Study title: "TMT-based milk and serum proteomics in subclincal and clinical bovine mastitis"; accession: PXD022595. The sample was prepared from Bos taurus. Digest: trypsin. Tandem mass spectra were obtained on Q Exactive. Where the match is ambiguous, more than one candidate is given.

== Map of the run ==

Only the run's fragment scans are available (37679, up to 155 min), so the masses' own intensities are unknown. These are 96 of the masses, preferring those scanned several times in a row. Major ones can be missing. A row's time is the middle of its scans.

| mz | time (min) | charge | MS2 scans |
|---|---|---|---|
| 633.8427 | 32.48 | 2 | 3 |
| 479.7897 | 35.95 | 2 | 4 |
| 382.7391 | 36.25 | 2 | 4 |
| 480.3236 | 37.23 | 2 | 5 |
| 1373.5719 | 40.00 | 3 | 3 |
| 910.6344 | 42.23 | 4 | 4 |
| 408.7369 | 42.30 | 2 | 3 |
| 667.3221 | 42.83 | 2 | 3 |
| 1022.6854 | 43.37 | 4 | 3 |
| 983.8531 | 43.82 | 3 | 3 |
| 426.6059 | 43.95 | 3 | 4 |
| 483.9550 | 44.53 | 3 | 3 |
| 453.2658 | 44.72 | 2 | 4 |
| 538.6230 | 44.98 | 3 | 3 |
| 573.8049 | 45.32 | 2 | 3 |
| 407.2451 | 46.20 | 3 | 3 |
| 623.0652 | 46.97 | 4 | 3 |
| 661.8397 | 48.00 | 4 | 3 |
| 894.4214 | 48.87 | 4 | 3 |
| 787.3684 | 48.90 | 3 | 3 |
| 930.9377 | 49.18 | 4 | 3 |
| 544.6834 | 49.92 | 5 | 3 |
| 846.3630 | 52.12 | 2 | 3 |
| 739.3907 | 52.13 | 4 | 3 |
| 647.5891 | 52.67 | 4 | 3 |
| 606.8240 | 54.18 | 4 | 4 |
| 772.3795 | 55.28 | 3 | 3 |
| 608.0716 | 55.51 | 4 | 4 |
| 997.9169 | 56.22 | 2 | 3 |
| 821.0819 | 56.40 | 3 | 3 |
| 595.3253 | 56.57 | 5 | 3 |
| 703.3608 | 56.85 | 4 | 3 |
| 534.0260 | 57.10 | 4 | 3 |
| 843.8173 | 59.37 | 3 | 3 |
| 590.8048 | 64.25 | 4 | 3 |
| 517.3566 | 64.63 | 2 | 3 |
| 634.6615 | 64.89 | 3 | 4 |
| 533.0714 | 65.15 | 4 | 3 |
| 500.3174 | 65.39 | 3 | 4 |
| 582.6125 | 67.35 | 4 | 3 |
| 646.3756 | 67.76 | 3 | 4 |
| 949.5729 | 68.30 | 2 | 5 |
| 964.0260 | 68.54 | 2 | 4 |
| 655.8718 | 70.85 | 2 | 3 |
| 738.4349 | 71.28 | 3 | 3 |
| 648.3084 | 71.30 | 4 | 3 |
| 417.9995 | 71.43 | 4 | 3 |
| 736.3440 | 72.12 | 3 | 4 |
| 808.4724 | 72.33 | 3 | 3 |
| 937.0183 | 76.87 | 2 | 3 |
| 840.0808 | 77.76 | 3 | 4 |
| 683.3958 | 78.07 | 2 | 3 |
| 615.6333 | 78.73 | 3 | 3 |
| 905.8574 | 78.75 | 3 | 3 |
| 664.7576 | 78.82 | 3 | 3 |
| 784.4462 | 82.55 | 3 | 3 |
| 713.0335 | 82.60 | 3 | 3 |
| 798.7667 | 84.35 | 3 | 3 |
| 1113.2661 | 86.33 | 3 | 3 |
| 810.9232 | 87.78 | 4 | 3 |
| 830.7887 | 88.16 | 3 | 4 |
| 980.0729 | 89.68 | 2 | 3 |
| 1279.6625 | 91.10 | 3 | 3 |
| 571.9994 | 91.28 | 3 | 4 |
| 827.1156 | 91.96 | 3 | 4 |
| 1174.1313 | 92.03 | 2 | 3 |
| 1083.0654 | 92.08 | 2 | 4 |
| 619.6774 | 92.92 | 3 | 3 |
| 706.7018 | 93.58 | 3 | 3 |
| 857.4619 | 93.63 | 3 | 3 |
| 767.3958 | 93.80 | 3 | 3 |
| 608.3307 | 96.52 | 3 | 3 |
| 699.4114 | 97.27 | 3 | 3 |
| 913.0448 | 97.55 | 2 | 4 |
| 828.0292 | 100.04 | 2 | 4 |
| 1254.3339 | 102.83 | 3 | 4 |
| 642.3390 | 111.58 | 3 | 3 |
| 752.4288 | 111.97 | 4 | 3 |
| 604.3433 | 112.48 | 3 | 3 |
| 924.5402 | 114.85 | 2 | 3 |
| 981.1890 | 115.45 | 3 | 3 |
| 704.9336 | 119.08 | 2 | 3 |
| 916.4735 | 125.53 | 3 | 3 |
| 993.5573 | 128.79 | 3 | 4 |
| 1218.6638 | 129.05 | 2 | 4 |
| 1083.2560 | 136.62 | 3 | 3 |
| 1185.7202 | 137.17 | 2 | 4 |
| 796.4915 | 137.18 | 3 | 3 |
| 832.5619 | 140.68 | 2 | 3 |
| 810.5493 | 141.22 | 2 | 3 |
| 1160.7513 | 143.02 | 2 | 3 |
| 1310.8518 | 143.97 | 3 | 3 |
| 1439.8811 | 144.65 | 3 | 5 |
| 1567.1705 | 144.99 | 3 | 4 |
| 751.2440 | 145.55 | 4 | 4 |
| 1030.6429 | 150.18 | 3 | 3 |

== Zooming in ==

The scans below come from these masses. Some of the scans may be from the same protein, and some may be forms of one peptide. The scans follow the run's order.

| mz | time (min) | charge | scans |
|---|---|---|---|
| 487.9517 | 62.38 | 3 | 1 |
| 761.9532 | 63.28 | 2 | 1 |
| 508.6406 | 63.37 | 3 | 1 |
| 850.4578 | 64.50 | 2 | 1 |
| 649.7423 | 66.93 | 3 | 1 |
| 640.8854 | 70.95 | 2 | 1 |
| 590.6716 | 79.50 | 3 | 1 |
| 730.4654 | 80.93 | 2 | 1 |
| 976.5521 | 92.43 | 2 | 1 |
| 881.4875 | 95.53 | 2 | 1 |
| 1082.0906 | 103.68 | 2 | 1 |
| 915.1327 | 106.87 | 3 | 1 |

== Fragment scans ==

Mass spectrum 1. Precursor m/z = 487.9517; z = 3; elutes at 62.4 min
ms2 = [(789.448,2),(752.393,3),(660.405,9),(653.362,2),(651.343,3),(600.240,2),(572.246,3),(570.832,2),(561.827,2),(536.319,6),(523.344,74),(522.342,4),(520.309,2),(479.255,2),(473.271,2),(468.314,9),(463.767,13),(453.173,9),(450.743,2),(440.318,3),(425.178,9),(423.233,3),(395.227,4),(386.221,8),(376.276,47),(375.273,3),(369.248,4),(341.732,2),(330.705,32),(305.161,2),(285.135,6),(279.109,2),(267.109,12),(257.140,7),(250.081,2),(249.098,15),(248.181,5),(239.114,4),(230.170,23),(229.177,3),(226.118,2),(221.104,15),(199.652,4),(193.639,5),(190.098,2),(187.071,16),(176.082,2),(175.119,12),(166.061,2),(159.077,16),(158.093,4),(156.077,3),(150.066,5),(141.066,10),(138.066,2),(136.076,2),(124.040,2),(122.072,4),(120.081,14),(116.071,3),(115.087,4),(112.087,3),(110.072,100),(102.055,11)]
Suggested sequence: [+229.1629]-RVPQTDLTFR
Certainty: strong
Other contenders: none
Protein: Apolipoprotein B (APOB, E1BNR0)
Marked peaks: 175.119 y_1 | 423.233 y_3 | 536.319 y_4 | 651.343 y_5 | 752.393 y_6 | 193.639 b_1++ | 463.767 b_6++ | 520.309 b_7++ | 570.832 b_8++ | 158.093 y_1-NH3 | 305.161 y_2-NH3 | 468.314 b_2-NH3 | 561.827 b_8-H2O++ | 112.087 imm. R-NH3 | 120.081 imm. F | 230.170 whole tag

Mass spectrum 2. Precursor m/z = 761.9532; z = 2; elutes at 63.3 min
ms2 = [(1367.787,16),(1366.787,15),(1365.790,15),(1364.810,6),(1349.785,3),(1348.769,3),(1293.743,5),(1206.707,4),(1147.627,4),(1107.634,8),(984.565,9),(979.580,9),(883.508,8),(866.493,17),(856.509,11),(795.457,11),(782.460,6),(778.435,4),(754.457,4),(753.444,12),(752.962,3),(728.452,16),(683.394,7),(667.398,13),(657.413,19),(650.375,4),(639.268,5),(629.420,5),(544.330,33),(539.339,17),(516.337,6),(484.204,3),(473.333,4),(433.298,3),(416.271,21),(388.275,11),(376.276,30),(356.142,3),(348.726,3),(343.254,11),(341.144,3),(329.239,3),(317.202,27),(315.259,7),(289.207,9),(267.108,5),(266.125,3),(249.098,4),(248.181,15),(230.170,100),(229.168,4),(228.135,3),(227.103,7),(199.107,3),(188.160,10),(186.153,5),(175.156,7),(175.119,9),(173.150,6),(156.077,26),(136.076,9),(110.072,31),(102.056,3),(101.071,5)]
Suggested sequence: [+229.1629]-SVQLAQQYK[+229.1629]
Certainty: very strong
Other contenders: none
Protein: Apolipoprotein B (APOB, E1BNR0)
Marked peaks: 376.276 y_1 | 539.339 y_2 | 667.398 y_3 | 795.457 y_4 | 866.493 y_5 | 979.580 y_6 | 1107.634 y_7 | 1206.707 y_8 | 317.202 b_1 | 416.271 b_2 | 544.330 b_3 | 657.413 b_4 | 728.452 b_5 | 856.509 b_6 | 984.565 b_7 | 1147.627 b_8 | 650.375 y_3-NH3 | 778.435 y_4-NH3 | 289.207 a_1 | 388.275 a_2 | 516.337 a_3 | 629.420 a_4 | 753.444 precursor-NH3++ | 228.135 int(VQ) | 101.071 imm. Q | 136.076 imm. Y | 230.170 whole tag

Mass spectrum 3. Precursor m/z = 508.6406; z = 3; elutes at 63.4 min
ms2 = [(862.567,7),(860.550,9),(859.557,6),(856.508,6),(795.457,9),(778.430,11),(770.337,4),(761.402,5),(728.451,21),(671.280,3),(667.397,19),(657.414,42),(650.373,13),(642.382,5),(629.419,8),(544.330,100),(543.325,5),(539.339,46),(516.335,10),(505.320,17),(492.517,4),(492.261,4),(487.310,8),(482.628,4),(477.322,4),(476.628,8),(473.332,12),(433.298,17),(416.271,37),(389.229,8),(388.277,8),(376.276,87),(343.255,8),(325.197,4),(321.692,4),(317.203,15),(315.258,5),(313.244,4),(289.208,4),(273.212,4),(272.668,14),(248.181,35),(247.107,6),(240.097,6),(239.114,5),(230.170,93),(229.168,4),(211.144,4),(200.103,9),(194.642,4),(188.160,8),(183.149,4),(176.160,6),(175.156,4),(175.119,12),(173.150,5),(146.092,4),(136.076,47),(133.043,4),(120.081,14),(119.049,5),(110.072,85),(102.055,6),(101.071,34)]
Suggested sequence: [+229.1629]-SVQLAQQYK[+229.1629] via the M+1 peak
Certainty: very strong
Other contenders: none
Protein: Apolipoprotein B (APOB, E1BNR0)
Marked peaks: 376.276 y_1 | 539.339 y_2 | 667.397 y_3 | 795.457 y_4 | 317.203 b_1 | 416.271 b_2 | 544.330 b_3 | 657.414 b_4 | 728.451 b_5 | 856.508 b_6 | 650.373 y_3-NH3 | 778.430 y_4-NH3 | 289.208 a_1 | 388.277 a_2 | 516.335 a_3 | 629.419 a_4 | 200.103 int(AQ) | 101.071 imm. Q | 136.076 imm. Y | 230.170 whole tag

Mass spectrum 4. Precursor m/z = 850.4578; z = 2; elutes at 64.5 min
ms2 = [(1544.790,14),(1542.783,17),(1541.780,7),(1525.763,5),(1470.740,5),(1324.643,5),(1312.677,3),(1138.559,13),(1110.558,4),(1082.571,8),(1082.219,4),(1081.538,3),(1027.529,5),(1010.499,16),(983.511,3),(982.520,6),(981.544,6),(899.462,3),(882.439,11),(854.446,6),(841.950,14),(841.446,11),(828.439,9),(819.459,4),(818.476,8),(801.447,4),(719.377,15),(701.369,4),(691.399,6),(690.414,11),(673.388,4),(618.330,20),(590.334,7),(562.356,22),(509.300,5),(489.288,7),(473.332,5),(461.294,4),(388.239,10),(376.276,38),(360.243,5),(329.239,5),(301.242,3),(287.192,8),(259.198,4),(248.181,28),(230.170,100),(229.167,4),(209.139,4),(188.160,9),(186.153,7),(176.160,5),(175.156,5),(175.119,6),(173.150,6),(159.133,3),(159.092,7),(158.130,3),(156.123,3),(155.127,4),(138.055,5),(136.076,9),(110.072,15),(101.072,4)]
Suggested sequence: [+229.1629]-GTTETYQQWK[+229.1629]
Certainty: very strong
Other contenders: none
Protein: Apolipoprotein B (APOB, E1BNR0)
Marked peaks: 376.276 y_1 | 562.356 y_2 | 690.414 y_3 | 818.476 y_4 | 981.544 y_5 | 1312.677 y_8 | 287.192 b_1 | 388.239 b_2 | 489.288 b_3 | 618.330 b_4 | 719.377 b_5 | 882.439 b_6 | 1010.499 b_7 | 1138.559 b_8 | 1324.643 b_9 | 673.388 y_3-NH3 | 801.447 y_4-NH3 | 701.369 b_5-H2O | 259.198 a_1 | 360.243 a_2 | 461.294 a_3 | 590.334 a_4 | 854.446 a_6 | 1110.558 a_8 | 841.446 precursor-H2O++ | 841.950 precursor-NH3++ | 101.072 imm. Q | 136.076 imm. Y | 159.092 imm. W | 230.170 whole tag

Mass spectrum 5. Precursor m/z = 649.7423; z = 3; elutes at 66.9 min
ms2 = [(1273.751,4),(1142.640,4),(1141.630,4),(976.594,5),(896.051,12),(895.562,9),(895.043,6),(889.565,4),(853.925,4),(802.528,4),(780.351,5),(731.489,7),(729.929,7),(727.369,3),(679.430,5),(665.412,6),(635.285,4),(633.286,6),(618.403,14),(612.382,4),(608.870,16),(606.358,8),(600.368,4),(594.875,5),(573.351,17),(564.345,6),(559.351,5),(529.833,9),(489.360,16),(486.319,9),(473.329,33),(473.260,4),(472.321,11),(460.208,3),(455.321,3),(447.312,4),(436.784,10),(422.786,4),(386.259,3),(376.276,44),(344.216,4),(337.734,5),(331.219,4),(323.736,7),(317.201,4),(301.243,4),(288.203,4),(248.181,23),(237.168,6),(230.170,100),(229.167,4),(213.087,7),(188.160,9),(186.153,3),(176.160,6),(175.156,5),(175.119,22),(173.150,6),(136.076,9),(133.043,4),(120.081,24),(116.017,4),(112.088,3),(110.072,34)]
Suggested sequence: [+229.1629]-SK[+229.1629]PTVSSAIELK[+229.1629]
Certainty: very strong
Other contenders: none
Protein: Apolipoprotein B (APOB, E1BNR0)
Marked peaks: 376.276 y_1 | 489.360 y_2 | 618.403 y_3 | 731.489 y_4 | 802.528 y_5 | 889.565 y_6 | 976.594 y_7 | 1273.751 y_10 | 317.201 b_1 | 337.734 b_2++ | 386.259 b_3++ | 436.784 b_4++ | 486.319 b_5++ | 529.833 b_6++ | 573.351 b_7++ | 608.870 b_8++ | 665.412 b_9++ | 729.929 b_10++ | 564.345 b_7-H2O++ | 230.170 whole tag

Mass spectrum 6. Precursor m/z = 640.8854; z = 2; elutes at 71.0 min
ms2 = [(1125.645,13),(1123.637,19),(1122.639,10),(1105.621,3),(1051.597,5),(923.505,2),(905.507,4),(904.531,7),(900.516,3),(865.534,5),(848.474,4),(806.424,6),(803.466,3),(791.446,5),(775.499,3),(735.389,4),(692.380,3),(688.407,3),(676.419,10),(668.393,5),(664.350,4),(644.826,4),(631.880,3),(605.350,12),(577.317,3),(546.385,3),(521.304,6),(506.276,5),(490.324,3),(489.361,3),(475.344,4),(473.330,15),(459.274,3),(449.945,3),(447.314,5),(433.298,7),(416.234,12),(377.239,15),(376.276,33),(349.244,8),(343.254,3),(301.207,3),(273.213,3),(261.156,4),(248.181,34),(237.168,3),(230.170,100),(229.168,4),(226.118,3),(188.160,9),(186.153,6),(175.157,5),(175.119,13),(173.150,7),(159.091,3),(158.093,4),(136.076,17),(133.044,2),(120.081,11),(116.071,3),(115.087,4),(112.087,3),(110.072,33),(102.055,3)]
Suggested sequence: [+229.1629]-FLDSNVK[+229.1629]
Certainty: very strong
Other contenders: none
Protein: Apolipoprotein B (APOB, E1BNR0)
Marked peaks: 376.276 y_1 | 475.344 y_2 | 676.419 y_4 | 791.446 y_5 | 904.531 y_6 | 377.239 b_1 | 490.324 b_2 | 605.350 b_3 | 692.380 b_4 | 806.424 b_5 | 349.244 a_1 | 631.880 precursor-H2O++ | 120.081 imm. F | 230.170 whole tag

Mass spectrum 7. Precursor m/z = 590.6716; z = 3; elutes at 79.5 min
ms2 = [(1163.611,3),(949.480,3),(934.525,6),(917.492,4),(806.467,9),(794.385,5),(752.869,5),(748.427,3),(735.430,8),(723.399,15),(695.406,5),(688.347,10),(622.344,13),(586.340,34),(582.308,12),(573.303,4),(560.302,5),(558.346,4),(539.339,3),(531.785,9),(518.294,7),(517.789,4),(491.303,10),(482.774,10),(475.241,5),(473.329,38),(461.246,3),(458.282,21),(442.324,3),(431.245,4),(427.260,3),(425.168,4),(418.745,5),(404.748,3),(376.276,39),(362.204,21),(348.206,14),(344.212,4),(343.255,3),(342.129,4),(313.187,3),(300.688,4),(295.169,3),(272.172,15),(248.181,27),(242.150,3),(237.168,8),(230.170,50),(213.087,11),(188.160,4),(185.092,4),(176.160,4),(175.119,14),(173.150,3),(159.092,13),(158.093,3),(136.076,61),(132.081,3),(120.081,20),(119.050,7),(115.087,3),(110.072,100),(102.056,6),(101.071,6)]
Suggested sequence: [+229.1629]-IDQHIQALMDK[+229.1629]
Certainty: very strong
Other contenders: none
Protein: Apolipoprotein B (APOB, E1BNR0)
Marked peaks: 376.276 y_1 | 491.303 y_2 | 622.344 y_3 | 735.430 y_4 | 806.467 y_5 | 934.525 y_6 | 343.255 b_1 | 458.282 b_2 | 586.340 b_3 | 723.399 b_4 | 362.204 b_4++ | 418.745 b_5++ | 482.774 b_6++ | 518.294 b_7++ | 917.492 y_6-NH3 | 558.346 a_3 | 695.406 a_4 | 242.150 int(IQ) | 313.187 int(IQA) | 101.071 imm. Q | 110.072 imm. H | 230.170 whole tag

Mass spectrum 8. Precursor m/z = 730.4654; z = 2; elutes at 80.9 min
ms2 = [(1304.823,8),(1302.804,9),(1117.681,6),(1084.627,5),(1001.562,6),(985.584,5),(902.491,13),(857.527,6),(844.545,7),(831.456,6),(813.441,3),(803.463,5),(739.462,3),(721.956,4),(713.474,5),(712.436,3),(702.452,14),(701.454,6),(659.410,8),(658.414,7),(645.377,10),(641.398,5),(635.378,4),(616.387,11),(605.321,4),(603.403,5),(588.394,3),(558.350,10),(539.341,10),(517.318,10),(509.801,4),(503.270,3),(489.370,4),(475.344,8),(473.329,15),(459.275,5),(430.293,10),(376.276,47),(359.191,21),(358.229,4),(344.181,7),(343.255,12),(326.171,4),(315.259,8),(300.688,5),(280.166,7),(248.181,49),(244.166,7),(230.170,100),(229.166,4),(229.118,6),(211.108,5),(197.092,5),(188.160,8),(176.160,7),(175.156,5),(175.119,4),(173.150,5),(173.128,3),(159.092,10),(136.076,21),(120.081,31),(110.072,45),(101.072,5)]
Suggested sequence: [+229.1629]-LSSVLQQVK[+229.1629]
Certainty: very strong
Other contenders: none
Protein: Apolipoprotein B (APOB, E1BNR0)
Marked peaks: 376.276 y_1 | 475.344 y_2 | 603.403 y_3 | 844.545 y_5 | 1117.681 y_8 | 343.255 b_1 | 517.318 b_3 | 616.387 b_4 | 857.527 b_6 | 985.584 b_7 | 315.259 a_1 | 588.394 a_4 | 721.956 precursor-NH3++ | 101.072 imm. Q | 230.170 whole tag

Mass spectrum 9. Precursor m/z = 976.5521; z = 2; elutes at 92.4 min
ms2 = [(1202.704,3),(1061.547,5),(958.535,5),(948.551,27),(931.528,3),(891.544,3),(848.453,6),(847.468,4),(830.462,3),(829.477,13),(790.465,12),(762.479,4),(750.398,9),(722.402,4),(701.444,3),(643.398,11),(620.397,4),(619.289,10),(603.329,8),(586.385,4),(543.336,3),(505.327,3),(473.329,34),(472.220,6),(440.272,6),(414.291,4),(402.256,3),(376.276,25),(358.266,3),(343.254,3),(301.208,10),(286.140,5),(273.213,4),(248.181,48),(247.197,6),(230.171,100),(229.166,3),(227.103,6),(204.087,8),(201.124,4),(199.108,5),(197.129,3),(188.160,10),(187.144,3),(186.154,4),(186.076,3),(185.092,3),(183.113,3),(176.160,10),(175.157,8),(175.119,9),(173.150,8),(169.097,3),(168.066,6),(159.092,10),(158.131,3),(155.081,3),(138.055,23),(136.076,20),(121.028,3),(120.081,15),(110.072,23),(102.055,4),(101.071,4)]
Suggested sequence: [+229.1629]-ATSNFPVDLSAFPK[+229.1629]
Certainty: very strong
Other contenders: none
Protein: Apolipoprotein B (APOB, E1BNR0)
Marked peaks: 376.276 y_1 | 473.329 y_2 | 620.397 y_3 | 891.544 y_6 | 1202.704 y_9 | 301.208 b_1 | 402.256 b_2 | 603.329 b_4 | 750.398 b_5 | 1061.547 b_8 | 358.266 y_1-H2O | 273.213 a_1 | 722.402 a_5 | 120.081 imm. F | 230.171 whole tag

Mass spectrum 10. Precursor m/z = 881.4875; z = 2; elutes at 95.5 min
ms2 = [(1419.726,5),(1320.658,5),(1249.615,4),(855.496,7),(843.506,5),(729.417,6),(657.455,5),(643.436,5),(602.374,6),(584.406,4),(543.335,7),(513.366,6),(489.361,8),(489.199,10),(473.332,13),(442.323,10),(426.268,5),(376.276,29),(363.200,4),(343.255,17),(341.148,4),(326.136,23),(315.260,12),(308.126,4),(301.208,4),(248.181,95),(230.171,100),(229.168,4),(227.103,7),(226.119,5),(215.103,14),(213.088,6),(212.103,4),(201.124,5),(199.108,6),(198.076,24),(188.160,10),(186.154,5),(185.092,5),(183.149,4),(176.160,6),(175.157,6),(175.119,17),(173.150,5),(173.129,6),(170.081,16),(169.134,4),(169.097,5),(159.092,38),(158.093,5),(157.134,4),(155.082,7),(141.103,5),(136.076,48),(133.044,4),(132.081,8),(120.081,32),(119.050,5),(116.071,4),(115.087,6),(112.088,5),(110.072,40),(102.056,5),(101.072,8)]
Suggested sequence: [+229.1629]-LVAAASTWLQETSR
Certainty: very strong
Other contenders: none
Protein: Apolipoprotein B (APOB, E1BNR0)
Marked peaks: 175.119 y_1 | 363.200 y_3 | 1249.615 y_11 | 1320.658 y_12 | 1419.726 y_13 | 343.255 b_1 | 442.323 b_2 | 513.366 b_3 | 584.406 b_4 | 843.506 b_7 | 158.093 y_1-NH3 | 315.260 a_1 | 101.072 imm. Q | 102.056 imm. E | 112.088 imm. R-NH3 | 159.092 imm. W | 230.171 whole tag

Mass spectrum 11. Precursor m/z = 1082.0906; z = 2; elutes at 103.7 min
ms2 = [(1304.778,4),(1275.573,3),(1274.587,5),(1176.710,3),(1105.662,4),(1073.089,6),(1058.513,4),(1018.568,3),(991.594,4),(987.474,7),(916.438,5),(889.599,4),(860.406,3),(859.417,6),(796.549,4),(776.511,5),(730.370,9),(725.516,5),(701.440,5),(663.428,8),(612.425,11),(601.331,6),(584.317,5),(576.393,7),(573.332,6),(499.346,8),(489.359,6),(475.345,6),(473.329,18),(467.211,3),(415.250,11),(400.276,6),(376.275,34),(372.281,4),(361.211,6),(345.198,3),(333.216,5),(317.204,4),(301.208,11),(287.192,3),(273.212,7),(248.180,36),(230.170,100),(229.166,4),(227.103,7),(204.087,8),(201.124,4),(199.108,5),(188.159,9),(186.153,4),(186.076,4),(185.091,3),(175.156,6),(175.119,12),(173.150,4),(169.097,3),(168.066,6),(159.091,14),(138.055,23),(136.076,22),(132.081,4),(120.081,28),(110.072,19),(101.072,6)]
Suggested sequence: [+229.1629]-ANWEEGAASELLSSLK[+229.1629]
Certainty: very strong
Other contenders: none
Protein: Apolipoprotein B (APOB, E1BNR0)
Marked peaks: 376.275 y_1 | 489.359 y_2 | 576.393 y_3 | 663.428 y_4 | 776.511 y_5 | 889.599 y_6 | 1105.662 y_8 | 1176.710 y_9 | 1304.778 y_11 | 301.208 b_1 | 415.250 b_2 | 601.331 b_3 | 730.370 b_4 | 859.417 b_5 | 916.438 b_6 | 987.474 b_7 | 1058.513 b_8 | 1274.587 b_10 | 273.212 a_1 | 573.332 a_3 | 1073.089 precursor-H2O++ | 159.091 imm. W | 230.170 whole tag

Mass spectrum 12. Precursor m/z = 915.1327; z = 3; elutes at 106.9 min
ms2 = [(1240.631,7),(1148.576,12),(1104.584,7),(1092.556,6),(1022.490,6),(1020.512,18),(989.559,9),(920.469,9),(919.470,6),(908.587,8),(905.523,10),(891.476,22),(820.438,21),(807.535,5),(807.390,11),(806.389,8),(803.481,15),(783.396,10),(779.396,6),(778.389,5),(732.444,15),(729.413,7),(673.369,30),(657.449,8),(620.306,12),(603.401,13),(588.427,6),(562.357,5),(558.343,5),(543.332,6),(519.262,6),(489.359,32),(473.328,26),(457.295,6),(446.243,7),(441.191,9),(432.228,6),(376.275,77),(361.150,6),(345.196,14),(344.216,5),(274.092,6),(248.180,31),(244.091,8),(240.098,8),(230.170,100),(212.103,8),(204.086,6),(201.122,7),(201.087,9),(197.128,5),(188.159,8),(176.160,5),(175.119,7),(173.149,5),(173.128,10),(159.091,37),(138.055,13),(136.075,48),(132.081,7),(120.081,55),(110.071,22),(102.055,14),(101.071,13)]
Suggested sequence: [+229.1629]-NLTDFAEQYSIQDWAENLK[+229.1629]
Certainty: strong
Other contenders: none
Protein: Apolipoprotein B (APOB, E1BNR0)
Marked peaks: 376.275 y_1 | 489.359 y_2 | 603.401 y_3 | 732.444 y_4 | 803.481 y_5 | 989.559 y_6 | 1104.584 y_7 | 344.216 b_1 | 457.295 b_2 | 558.343 b_3 | 673.369 b_4 | 820.438 b_5 | 891.476 b_6 | 1020.512 b_7 | 1148.576 b_8 | 173.128 int(SI-CO) | 201.087 int(AE) | 201.122 int(SI) | 244.091 int(QD) | 101.071 imm. Q | 102.055 imm. E | 120.081 imm. F | 136.075 imm. Y | 159.091 imm. W | 230.170 whole tag

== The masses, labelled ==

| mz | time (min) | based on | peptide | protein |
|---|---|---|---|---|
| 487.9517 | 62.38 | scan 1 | [+229.1629]-RVPQTDLTFR | APOB |
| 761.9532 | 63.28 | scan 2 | [+229.1629]-SVQLAQQYK[+229.1629] | APOB |
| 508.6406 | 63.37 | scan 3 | [+229.1629]-SVQLAQQYK[+229.1629] via the M+1 peak | APOB |
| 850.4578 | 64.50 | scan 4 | [+229.1629]-GTTETYQQWK[+229.1629] | APOB |
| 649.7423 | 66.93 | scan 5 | [+229.1629]-SK[+229.1629]PTVSSAIELK[+229.1629] | APOB |
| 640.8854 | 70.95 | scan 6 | [+229.1629]-FLDSNVK[+229.1629] | APOB |
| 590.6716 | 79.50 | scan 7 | [+229.1629]-IDQHIQALMDK[+229.1629] | APOB |
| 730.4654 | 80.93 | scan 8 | [+229.1629]-LSSVLQQVK[+229.1629] | APOB |
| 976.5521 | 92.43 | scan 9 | [+229.1629]-ATSNFPVDLSAFPK[+229.1629] | APOB |
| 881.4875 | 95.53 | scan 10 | [+229.1629]-LVAAASTWLQETSR | APOB |
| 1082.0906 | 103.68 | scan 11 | [+229.1629]-ANWEEGAASELLSSLK[+229.1629] | APOB |
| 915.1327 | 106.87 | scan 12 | [+229.1629]-NLTDFAEQYSIQDWAENLK[+229.1629] | APOB |

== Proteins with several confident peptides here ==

- Scans 1, 2, 3, 4, 5, 6, 7, 8, 9, 10, 11 and 12: 11 peptides of Apolipoprotein B (APOB, E1BNR0). These scans cover residues 1186-1199, 1212-1221, 1227-1240, 1427-1433, 2341-2360, 2368-2376, 2551-2569, 3442-3453, 4049-4064 and 4129-4138 of its 4567 residues.